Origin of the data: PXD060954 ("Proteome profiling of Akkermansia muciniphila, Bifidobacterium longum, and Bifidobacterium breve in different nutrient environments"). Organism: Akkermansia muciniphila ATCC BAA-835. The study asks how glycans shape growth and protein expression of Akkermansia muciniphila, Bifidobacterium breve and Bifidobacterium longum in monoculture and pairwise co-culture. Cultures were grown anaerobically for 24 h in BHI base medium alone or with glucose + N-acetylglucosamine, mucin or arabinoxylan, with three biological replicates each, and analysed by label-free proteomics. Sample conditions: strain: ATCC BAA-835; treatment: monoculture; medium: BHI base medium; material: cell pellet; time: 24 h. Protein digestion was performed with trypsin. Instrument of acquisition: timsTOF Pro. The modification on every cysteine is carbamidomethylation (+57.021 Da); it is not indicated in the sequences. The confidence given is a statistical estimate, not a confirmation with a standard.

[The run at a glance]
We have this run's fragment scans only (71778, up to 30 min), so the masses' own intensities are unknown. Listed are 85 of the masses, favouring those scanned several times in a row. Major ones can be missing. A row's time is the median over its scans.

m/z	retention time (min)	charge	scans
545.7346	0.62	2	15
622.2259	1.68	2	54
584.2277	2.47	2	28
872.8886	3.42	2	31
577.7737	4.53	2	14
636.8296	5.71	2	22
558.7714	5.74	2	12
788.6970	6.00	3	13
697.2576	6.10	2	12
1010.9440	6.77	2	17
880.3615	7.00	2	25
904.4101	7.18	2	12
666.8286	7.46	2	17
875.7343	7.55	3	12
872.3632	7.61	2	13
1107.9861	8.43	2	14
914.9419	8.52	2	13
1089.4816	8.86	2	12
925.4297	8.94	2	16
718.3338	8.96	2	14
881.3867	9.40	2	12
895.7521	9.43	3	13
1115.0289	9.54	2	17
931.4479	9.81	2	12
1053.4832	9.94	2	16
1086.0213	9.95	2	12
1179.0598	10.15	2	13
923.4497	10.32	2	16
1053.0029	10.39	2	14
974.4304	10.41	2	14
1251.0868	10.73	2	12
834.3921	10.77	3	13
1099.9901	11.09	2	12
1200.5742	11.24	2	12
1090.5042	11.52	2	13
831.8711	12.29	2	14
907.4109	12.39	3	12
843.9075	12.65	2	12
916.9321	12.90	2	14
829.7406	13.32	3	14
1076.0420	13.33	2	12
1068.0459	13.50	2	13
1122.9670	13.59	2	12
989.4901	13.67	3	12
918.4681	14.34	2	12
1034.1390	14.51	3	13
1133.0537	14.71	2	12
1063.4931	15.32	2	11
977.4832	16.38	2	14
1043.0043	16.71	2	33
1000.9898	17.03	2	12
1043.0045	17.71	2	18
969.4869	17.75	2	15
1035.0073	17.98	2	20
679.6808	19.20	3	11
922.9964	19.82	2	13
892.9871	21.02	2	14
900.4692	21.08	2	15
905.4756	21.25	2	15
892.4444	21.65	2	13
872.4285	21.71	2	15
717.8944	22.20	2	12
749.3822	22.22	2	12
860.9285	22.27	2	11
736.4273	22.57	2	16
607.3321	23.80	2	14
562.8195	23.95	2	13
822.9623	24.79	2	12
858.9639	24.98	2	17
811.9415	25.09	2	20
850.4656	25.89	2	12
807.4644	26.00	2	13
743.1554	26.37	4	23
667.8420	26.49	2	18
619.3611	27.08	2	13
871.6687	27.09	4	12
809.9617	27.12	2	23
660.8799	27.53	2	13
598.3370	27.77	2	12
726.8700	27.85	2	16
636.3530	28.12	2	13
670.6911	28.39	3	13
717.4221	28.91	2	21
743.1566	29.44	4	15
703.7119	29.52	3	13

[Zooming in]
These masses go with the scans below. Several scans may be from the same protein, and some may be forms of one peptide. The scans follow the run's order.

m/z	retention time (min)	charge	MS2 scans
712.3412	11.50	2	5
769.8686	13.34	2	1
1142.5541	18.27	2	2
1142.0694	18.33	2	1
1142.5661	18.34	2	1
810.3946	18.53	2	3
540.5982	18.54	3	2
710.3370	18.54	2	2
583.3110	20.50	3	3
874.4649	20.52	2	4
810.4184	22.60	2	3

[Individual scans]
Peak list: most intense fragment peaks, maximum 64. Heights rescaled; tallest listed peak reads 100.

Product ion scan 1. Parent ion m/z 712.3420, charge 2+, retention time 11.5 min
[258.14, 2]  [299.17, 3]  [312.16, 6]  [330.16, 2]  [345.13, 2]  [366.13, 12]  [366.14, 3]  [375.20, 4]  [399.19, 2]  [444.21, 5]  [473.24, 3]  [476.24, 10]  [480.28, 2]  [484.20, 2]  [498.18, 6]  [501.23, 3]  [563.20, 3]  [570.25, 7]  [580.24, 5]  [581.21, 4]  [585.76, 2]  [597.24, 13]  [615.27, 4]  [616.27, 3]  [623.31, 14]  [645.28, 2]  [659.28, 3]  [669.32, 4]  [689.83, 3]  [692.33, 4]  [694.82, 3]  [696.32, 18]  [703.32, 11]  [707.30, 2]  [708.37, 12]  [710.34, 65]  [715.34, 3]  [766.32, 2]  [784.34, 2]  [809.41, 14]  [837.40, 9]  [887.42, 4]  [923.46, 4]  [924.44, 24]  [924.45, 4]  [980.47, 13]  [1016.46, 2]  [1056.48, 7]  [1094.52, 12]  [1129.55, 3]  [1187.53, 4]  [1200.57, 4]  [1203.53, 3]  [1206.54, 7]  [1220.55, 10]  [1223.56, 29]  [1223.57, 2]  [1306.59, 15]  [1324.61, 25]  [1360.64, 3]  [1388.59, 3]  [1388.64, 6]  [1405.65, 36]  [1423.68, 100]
Peaks accounted for: 1423.68 precursor+ | 710.34 y6+ | 1223.56 y11+ | 1324.61 y12+ | 1306.59 y12-H2O+ | 809.41 y7+ | 623.31 y5+ | 980.47 y9+ | 1094.52 y10+ | 476.24 y4+ | 1206.54 y11-NH3+ | 312.16 b3-H2O+ | 444.21 b4+ | 375.20 y3+ | 923.46 y8+ | 615.27 b6+ | 692.33 y6-H2O+ | 501.23 b5+ | 473.24 a5+ | 484.20 b5-NH3+ | 330.16 b3+
Ranking:
* VTENGNVSFTEAR | 0.99

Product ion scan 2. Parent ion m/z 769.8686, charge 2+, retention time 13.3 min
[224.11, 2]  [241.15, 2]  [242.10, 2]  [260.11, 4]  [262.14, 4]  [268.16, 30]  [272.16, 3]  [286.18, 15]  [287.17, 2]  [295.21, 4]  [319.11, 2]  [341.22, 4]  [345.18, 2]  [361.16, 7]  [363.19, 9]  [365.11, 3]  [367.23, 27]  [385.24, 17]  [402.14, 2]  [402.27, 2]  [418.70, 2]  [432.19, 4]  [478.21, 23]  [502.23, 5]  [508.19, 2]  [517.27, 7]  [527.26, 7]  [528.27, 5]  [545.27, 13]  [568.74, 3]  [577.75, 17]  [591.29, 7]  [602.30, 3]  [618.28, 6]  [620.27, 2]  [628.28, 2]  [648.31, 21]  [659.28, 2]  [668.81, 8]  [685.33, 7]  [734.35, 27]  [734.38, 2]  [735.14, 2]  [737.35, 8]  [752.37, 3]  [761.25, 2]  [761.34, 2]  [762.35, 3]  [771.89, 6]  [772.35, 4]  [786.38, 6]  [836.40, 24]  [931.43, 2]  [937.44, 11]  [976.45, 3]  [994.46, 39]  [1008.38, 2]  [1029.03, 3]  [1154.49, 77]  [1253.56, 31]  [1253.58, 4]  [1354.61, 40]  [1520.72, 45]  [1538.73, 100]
Peaks accounted for: 1538.73 precursor+ | 1154.49 y11+ | 1354.61 y13+ | 994.46 y10+ | 1253.56 y12+ | 268.16 b3-H2O+ | 734.35 y14++ | 367.23 b4-H2O+ | 836.40 y8+ | 478.21 y4+ | 648.31 y6+ | 385.24 b4+ | 577.75 y11++ | 286.18 b3+ | 545.27 b5+ | 937.44 y9+ | 363.19 y3+ | 668.81 y13-H2O++ | 527.26 b5-H2O+ | 685.33 b7-H2O+ | 591.29 y5+ | 618.28 y12-H2O++ | 786.38 b8-H2O+ | 260.11 int VC | 262.14 y2+ | 602.30 b6+ | 976.45 y10-H2O+ | 568.74 y11-H2O++ | 418.70 y8++
Ranking:
* ALTVCGTTSGLDTDK | 0.99

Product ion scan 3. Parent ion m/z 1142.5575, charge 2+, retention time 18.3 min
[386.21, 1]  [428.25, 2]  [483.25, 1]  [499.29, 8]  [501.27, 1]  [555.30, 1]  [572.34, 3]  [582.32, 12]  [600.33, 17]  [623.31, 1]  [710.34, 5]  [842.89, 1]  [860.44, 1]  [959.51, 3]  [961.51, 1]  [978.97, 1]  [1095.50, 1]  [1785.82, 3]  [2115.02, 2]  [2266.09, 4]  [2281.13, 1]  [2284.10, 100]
Peaks accounted for: 2284.10 precursor+ | 600.33 b7+ | 582.32 b7-H2O+ | 499.29 b6+ | 710.34 y6+ | 959.51 b10+ | 1785.82 y16+ | 572.34 a7+ | 1095.50 y10+ | 842.89 y15++ | 623.31 y5+ | 860.44 b9+
Ranking:
* VAASGLTPYVTEN(deam)GNVSFTEAR | 0.70
* VAASGLTPYVTENGN(deam)VSFTEAR | 0.15

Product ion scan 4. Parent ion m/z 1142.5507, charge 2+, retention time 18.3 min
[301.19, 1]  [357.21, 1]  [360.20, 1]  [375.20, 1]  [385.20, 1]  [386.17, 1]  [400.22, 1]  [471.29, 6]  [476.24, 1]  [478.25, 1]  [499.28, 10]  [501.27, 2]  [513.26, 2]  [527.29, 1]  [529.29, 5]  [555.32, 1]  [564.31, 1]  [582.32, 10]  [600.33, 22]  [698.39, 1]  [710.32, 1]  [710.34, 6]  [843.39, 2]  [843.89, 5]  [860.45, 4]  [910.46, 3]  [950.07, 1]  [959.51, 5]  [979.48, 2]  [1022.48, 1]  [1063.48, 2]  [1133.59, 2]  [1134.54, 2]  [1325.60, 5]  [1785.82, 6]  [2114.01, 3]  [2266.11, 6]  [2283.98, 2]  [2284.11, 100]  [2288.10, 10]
Relative to scan 1, this peptide measures about 860.42 Da heavier. Recurring here: scan 1's y3+, y4+ and y6+.
Peaks accounted for: 2284.11 precursor+ | 600.33 b7+ | 499.28 b6+ | 582.32 b7-H2O+ | 1785.82 y16+ | 471.29 a6+ | 710.34 y6+ | 959.51 b10+ | 1325.60 y12+ | 860.45 b9+ | 2114.01 y20+ | 476.24 y4+ | 375.20 y3+
Ranking:
* VAASGLTPYVTEN(deam)GNVSFTEAR | 0.65
* VAASGLTPYVTENGN(deam)VSFTEAR | 0.15

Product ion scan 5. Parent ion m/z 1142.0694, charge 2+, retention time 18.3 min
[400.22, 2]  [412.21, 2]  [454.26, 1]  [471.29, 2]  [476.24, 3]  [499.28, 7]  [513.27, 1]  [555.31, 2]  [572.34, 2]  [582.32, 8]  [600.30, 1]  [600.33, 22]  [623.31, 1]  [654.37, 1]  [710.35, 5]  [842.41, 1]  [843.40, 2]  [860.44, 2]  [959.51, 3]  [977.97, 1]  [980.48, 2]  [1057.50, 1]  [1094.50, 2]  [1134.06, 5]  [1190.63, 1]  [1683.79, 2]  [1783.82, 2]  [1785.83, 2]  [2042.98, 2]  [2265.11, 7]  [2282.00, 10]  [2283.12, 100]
Against scan 1, the neutral mass is about 859.45 Da heavier. The peaks in common include that scan's y4+, y5+, y6+, y9+ and y10+.
Peaks accounted for: 2283.12 precursor+ | 600.33 b7+ | 582.32 b7-H2O+ | 499.28 b6+ | 710.35 y6+ | 959.51 b10+ | 476.24 y4+ | 572.34 a7+ | 1683.79 y15+ | 471.29 a6+ | 860.44 b9+ | 980.48 y9+ | 1094.50 y10+ | 842.41 y15++ | 623.31 y5+ | 977.97 y18++
Ranking:
* VAASGLTPYVTENGNVSFTEAR | 0.90

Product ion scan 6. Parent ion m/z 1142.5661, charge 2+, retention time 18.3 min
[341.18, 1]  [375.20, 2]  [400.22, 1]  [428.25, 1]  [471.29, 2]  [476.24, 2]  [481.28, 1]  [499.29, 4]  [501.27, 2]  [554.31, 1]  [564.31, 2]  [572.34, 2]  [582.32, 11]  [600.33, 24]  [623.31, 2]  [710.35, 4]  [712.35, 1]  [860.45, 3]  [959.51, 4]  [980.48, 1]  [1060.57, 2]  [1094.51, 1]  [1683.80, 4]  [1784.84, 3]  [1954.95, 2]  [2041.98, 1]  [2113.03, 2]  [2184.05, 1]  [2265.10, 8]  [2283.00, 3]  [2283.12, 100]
Peaks accounted for: 2283.12 precursor+ | 600.33 b7+ | 582.32 b7-H2O+ | 499.29 b6+ | 959.51 b10+ | 710.35 y6+ | 1683.80 y15+ | 1784.84 y16+ | 860.45 b9+ | 375.20 y3+ | 2113.03 y20+ | 471.29 a6+ | 572.34 a7+ | 476.24 y4+ | 1060.57 b11+ | 1954.95 y18+ | 623.31 y5+ | 1094.51 y10+ | 2041.98 y19+ | 712.35 y13++ | 980.48 y9+ | 2184.05 y21+ | 481.28 b6-H2O+
Ranking:
* VAASGLTPYVTENGNVSFTEAR picked at isotope +1 | 0.99

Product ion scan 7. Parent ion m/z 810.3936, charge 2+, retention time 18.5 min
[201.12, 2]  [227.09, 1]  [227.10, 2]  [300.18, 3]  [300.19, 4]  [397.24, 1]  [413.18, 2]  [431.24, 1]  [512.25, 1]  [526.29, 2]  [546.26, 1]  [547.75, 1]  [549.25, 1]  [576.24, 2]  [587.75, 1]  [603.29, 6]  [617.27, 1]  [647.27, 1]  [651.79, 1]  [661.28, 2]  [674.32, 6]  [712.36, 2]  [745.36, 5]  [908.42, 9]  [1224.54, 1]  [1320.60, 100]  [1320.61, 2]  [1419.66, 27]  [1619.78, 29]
Peaks accounted for: 1619.78 precursor+ | 1419.66 y12+ | 908.42 y8+ | 674.32 y6+ | 603.29 y5+ | 745.36 y7+ | 300.19 b3+ | 413.18 int PEW | 1320.61 y11+ | 576.24 int PEWY | 712.36 b6+ | 526.29 b5+ | 201.12 b2+ | 651.79 y11-H2O++ | 431.24 y3+ | 397.24 b4+ | 547.75 y9++ | 512.25 int VPEW
Ranking:
* SIVPEWYAAGDFHK | 0.99

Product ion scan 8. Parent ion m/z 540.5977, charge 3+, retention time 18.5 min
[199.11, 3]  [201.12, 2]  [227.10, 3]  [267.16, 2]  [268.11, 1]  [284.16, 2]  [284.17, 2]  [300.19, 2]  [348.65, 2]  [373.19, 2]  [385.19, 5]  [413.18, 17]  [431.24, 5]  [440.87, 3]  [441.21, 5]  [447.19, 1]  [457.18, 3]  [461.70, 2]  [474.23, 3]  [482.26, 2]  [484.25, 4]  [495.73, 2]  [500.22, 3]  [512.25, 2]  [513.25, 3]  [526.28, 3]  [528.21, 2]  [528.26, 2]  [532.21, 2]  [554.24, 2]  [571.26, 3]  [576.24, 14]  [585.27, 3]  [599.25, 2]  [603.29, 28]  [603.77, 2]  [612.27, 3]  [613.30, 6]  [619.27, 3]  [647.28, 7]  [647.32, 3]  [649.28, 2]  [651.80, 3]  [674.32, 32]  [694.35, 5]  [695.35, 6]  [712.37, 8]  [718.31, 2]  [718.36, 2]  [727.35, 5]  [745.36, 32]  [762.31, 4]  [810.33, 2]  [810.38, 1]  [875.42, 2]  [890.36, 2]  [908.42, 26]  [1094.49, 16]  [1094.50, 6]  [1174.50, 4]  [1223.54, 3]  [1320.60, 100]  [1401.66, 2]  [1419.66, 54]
The same neutral mass as scan 7, in a different charge state and at about the same time. The peaks in common include scan 7's b6+, y3+, y5+, y6+, y7+, y8+, y11+ and y12+.
Peaks accounted for: 1320.60 y11+ | 1419.66 y12+ | 745.36 y7+ | 674.32 y6+ | 603.29 y5+ | 908.42 y8+ | 413.18 int PEW | 576.24 int PEWY | 712.37 b6+ | 647.28 int PEWYA | 1094.50 y9+ | 694.35 b6-H2O+ | 727.35 y7-H2O+ | 431.24 y3+ | 651.80 y11-H2O++ | 440.87 y11+++ | 1223.54 y10+ | 199.11 int PE-CO | 612.27 y10++ | 585.27 y5-H2O+ | 457.18 int GDFH | 227.10 int PE | 526.28 b5+ | 284.17 y2+ | 512.25 int VPEW | 201.12 b2+ | 718.31 int PEWYAA | 300.19 b3+ | 875.42 b7+ | 1401.66 y12-H2O+ | 373.19 y7++
Ranking:
* SIVPEWYAAGDFHK | 0.99

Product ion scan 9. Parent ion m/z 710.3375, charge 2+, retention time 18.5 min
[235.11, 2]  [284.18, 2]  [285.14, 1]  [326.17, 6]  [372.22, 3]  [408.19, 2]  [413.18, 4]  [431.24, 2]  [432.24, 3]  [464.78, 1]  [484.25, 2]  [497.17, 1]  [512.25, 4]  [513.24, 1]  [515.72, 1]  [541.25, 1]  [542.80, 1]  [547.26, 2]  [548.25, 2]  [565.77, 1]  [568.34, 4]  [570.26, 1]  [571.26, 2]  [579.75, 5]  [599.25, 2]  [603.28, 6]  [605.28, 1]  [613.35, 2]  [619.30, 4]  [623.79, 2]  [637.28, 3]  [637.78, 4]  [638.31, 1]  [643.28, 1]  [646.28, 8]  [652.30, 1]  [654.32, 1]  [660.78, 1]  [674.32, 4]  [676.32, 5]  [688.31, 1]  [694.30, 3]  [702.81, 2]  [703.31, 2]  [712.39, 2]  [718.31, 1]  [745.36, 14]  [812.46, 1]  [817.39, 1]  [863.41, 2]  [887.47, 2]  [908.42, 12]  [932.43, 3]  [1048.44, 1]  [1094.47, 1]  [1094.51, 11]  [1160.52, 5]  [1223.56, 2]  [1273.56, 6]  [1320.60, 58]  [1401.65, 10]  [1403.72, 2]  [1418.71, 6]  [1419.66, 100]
Against scan 8, the neutral mass is about 200.11 Da lighter. The peaks in common include that scan's y3+, y5+, y6+, y7+, y8+, y9+, y10+ and y11+. Moved by the same mass: that scan's b5+ to 326.17 (b3+ here), b6+ to 512.25 (b4+ here).
Peaks accounted for: 1419.66 precursor+ | 1320.60 y11+ | 745.36 y7+ | 908.42 y8+ | 1094.51 y9+ | 326.17 b3+ | 603.28 y5+ | 1273.56 b11+ | 674.32 y6+ | 512.25 b4+ | 637.78 b11++ iso1 | 413.18 int PEW | 637.28 b11++ | 284.18 y2+ | 484.25 a4+ | 1223.56 y10+ | 431.24 y3+ | 817.39 b7+ | 652.30 y11-NH3++
Ranking:
* VPEWYAAGDFHK | 0.99

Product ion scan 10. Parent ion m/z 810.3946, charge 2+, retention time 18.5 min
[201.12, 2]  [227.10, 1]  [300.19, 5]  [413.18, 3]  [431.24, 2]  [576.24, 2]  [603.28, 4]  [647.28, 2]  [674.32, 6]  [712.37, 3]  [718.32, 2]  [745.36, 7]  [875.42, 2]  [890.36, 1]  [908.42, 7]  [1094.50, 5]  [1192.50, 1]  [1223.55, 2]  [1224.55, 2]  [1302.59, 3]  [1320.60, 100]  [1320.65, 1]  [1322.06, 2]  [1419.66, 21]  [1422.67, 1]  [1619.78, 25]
Same precursor as scan 7 and at about the same time. Shared peaks include scan 7's b6+, y3+, y5+, y6+, y7+, y8+, y11+ and y12+.
Peaks accounted for: 1320.60 y11+ | 1619.78 precursor+ | 1419.66 y12+ | 908.42 y8+ | 745.36 y7+ | 674.32 y6+ | 1094.50 y9+ | 300.19 b3+ | 603.28 y5+ | 413.18 int PEW | 1302.59 y11-H2O+ | 712.37 b6+ | 576.24 int PEWY | 647.28 int PEWYA | 431.24 y3+ | 718.32 int PEWYAA | 1224.55 y10+ iso1 | 201.12 b2+ | 1223.55 y10+ | 875.42 b7+ | 227.10 int PE
Ranking:
* SIVPEWYAAGDFHK | 0.99

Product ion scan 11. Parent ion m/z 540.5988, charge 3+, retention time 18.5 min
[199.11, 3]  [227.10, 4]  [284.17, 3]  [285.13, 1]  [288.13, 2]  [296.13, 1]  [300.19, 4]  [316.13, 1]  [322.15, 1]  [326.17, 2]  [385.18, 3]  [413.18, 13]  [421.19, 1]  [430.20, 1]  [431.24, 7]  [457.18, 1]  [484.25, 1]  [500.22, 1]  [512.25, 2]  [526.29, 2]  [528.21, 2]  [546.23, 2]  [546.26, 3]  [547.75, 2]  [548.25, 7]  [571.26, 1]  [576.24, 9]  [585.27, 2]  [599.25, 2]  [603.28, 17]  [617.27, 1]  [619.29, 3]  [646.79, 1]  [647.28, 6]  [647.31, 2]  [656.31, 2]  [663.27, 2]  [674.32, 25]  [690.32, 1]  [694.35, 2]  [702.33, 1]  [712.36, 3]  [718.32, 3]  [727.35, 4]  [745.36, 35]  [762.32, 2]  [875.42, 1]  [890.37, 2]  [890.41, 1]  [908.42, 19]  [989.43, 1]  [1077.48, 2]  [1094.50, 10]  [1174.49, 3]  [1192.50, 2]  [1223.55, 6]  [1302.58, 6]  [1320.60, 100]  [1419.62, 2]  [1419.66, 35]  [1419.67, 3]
Same neutral mass as scan 10, at another charge and at about the same time. The peaks in common include scan 10's y5+, y6+, y7+, y8+, y9+, y10+, y11+ and y12+.
Peaks accounted for: 1320.60 y11+ | 745.36 y7+ | 674.32 y6+ | 908.42 y8+ | 603.28 y5+ | 413.18 int PEW | 1094.50 y9+ | 576.24 int PEWY | 431.24 y3+ | 1223.55 y10+ | 1302.58 y11-H2O+ | 727.35 y7-H2O+ | 300.19 b3+ | 227.10 int PE | 284.17 y2+ | 712.36 b6+ | 718.32 int PEWYAA | 1419.67 y12+ | 546.26 y4+ | 199.11 int PE-CO | 547.75 y9++ | 512.25 int VPEW | 526.29 b5+ | 585.27 y5-H2O+ | 326.17 int VPE | 1077.48 y9-NH3+ | 288.13 int EW-CO | 694.35 b6-H2O+ | 656.31 y6-H2O+ | 890.41 y8-H2O+ | 457.18 int GDFH | 875.42 b7+ | 285.13 int FH | 421.19 int WYA | 316.13 int EW
Ranking:
* SIVPEWYAAGDFHK | 0.99

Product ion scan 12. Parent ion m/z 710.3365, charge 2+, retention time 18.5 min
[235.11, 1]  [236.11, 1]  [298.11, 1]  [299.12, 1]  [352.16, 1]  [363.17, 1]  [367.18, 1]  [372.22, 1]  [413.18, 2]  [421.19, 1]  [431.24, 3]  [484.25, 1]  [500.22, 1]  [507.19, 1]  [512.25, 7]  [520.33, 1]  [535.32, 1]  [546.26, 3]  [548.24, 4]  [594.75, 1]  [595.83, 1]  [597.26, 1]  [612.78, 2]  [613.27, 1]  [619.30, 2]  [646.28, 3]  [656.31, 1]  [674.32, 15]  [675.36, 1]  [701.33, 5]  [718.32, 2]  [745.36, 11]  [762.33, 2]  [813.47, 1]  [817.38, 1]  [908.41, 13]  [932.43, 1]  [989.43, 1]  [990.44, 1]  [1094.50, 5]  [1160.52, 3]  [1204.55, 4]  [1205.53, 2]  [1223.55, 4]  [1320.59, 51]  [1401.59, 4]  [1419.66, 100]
Same precursor as scan 9 and at about the same time. Shared peaks include that scan's b7+, y3+, y6+, y7+, y8+, y9+, y10+ and y11+.
Peaks accounted for: 1419.66 precursor+ | 1320.59 y11+ | 674.32 y6+ | 908.41 y8+ | 745.36 y7+ | 512.25 b4+ | 1094.50 y9+ | 701.33 precursor-H2O++ | 1223.55 y10+ | 546.26 y4+ | 431.24 y3+ | 1205.53 y10-H2O+ | 718.32 int PEWYAA | 817.38 b7+ | 990.44 b9+ iso1 | 989.43 b9+ | 656.31 y6-H2O+
Ranking:
* VPEWYAAGDFHK | 0.99

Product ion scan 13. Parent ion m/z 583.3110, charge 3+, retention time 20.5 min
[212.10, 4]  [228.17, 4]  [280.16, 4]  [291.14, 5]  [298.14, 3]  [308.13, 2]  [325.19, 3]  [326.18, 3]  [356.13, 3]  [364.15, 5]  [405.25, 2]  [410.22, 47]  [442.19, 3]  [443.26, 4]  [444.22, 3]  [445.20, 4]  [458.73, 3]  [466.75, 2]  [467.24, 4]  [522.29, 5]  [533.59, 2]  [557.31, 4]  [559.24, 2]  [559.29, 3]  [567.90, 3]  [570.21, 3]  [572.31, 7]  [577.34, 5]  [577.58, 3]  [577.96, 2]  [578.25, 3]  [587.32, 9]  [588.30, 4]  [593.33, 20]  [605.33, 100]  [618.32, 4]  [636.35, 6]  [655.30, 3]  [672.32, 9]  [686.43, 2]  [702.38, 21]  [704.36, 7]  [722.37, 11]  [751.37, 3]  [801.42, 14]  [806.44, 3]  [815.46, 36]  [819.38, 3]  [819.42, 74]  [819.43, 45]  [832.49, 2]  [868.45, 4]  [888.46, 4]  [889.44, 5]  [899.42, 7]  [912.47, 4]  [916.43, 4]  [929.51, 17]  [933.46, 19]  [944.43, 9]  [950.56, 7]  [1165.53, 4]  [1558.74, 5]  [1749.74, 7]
Peaks accounted for: 605.33 b5+ | 410.22 y7++ | 819.43 y7+ | 815.46 b7+ | 702.38 b6+ | 593.33 y5+ | 933.46 y8+ | 929.51 b8+ | 801.42 b14++ | 722.37 y6+ | 587.32 b5-H2O+ | 704.36 y6-H2O+ | 572.31 y10++ | 364.15 int YAE | 577.34 a5+ | 522.29 y4+ | 916.43 y8-NH3+ | 467.24 y8++ | 588.30 b5-NH3+ | 912.47 b8-NH3+ | 445.20 int PEAF | 325.19 int PLN | 298.14 int AEP | 405.25 b3+
Ranking:
* KLYAEPLNPEAFLDK | 0.99

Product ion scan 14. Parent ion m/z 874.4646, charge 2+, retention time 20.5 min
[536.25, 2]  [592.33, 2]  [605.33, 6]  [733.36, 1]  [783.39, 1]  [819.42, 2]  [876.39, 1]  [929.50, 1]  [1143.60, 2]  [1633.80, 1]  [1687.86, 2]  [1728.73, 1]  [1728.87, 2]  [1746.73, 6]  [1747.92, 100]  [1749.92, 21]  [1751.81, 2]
Same neutral mass as scan 13, in a different charge state and at about the same time. Recurring here: that scan's b5+, b8+ and y7+.
Peaks accounted for: 1747.92 precursor+ | 605.33 b5+ | 819.42 y7+ | 1143.60 y10+ | 929.50 b8+
Ranking:
* KLYAEPLNPEAFLDK | 0.60

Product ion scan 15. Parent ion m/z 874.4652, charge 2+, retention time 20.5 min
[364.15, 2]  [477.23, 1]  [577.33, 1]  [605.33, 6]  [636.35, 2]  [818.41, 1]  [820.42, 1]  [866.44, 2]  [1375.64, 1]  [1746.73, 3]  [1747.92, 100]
Peaks accounted for: 1747.92 precursor+ | 605.33 b5+ | 577.33 a5+
Ranking:
* KLYAEPLNPEAFLDK | 0.60

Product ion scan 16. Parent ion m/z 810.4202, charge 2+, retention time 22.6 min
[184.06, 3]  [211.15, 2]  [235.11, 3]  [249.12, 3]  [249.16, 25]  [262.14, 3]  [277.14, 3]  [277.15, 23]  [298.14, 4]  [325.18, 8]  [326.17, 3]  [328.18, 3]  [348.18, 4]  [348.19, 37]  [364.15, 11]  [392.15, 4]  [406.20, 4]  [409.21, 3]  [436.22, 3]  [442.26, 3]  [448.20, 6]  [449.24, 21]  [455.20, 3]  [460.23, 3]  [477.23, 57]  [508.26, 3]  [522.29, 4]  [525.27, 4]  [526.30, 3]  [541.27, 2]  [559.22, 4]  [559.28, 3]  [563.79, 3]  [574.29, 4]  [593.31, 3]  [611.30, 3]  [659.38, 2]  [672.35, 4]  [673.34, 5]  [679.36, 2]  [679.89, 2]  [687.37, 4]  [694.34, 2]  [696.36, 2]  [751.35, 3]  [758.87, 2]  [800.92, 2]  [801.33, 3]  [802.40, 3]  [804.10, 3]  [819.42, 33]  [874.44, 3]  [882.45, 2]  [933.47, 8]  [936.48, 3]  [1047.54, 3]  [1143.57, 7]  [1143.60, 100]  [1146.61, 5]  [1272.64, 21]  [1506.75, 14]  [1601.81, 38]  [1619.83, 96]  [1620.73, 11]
Relative to scan 13, this peptide measures about 128.09 Da lighter. Shared peaks include that scan's y4+, y7+ and y8+. Moved by the same mass: scan 13's b5+ to 477.23 (b4+ here), b6+ to 574.29 (b5+ here), b7+ to 687.37 (b6+ here).
Peaks accounted for: 1143.60 y10+ | 1619.83 precursor+ | 477.23 b4+ | 348.19 b3+ | 819.42 y7+ | 249.16 a2+ | 277.15 b2+ | 1272.64 y11+ | 449.24 a4+ | 1506.75 y13+ | 364.15 int YAE | 325.18 int PLN | 933.47 y8+ | 687.37 b6+ | 574.29 b5+ | 522.29 y4+ | 298.14 int AEP | 672.35 y12++ | 262.14 y2+ | 235.11 int YA | 563.79 y10-NH3++ | 802.40 y7-NH3+ | 659.38 a6+ | 211.15 int PL
Ranking:
* LYAEPLNPEAFLDK | 0.98

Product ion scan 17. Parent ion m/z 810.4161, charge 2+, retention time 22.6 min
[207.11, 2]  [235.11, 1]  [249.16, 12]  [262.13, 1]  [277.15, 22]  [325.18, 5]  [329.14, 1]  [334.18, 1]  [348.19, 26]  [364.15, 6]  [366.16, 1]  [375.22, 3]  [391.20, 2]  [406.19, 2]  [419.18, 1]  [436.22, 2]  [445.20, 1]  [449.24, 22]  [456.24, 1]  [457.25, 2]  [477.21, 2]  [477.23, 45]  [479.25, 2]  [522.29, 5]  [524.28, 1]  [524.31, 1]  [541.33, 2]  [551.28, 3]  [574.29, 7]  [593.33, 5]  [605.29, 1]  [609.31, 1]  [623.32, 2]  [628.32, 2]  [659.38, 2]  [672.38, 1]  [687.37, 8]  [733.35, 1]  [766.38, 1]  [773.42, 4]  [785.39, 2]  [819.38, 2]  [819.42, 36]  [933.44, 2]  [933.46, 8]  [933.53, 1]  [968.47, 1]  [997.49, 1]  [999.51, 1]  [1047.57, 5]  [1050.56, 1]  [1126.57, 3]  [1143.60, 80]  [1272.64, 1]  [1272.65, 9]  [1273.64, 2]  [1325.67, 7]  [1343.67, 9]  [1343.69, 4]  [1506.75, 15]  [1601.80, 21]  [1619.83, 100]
Same precursor as scan 16 and at about the same time. Shared peaks include that scan's b5+, b6+, y4+, y7+, y8+, y10+, y11+ and y13+.
Peaks accounted for: 1619.83 precursor+ | 1143.60 y10+ | 477.23 b4+ | 819.42 y7+ | 348.19 b3+ | 449.24 a4+ | 277.15 b2+ | 1506.75 y13+ | 249.16 a2+ | 1272.65 y11+ | 933.46 y8+ | 687.37 b6+ | 1325.67 y12-H2O+ | 574.29 b5+ | 364.15 int YAE | 593.33 y5+ | 522.29 y4+ | 1343.69 y12+ | 1126.57 y10-NH3+ | 551.28 int PLNPE | 375.22 y3+ | 207.11 int YA-CO | 628.32 y11-NH3++ | 235.11 int YA
Ranking:
* LYAEPLNPEAFLDK | 0.99

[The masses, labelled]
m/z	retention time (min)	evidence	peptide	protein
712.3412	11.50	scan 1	VTENGNVSFTEAR	Flavin reductase like domain-containing protein (B2UPF7)
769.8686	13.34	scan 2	ALTVCGTTSGLDTDK	Flavin reductase like domain-containing protein (B2UPF7)
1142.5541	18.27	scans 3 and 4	VAASGLTPYVTEN(deam)GNVSFTEAR (site uncertain)	Flavin reductase like domain-containing protein (B2UPF7)
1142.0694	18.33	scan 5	VAASGLTPYVTENGNVSFTEAR	Flavin reductase like domain-containing protein (B2UPF7)
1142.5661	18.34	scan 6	VAASGLTPYVTENGNVSFTEAR picked at isotope +1	Flavin reductase like domain-containing protein (B2UPF7)
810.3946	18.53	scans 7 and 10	SIVPEWYAAGDFHK	Flavin reductase like domain-containing protein (B2UPF7)
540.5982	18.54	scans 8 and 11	SIVPEWYAAGDFHK	Flavin reductase like domain-containing protein (B2UPF7)
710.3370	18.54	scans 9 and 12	VPEWYAAGDFHK	Flavin reductase like domain-containing protein (B2UPF7)
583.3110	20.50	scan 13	KLYAEPLNPEAFLDK	Flavin reductase like domain-containing protein (B2UPF7)
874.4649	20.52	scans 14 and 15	KLYAEPLNPEAFLDK (uncertain)	Flavin reductase like domain-containing protein (B2UPF7), if the peptide is right
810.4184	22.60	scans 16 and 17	LYAEPLNPEAFLDK	Flavin reductase like domain-containing protein (B2UPF7)

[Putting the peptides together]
- Scans 1, 2, 3, 5, 6, 7, 8, 9, 10, 11, 12, 13, 16 and 17: 7 peptides of Flavin reductase like domain-containing protein (Amuc_0597, B2UPF7). These scans cover residues 84-120 and 127-155 of its 168 residues. Scans 4, 14 and 15 may belong here too.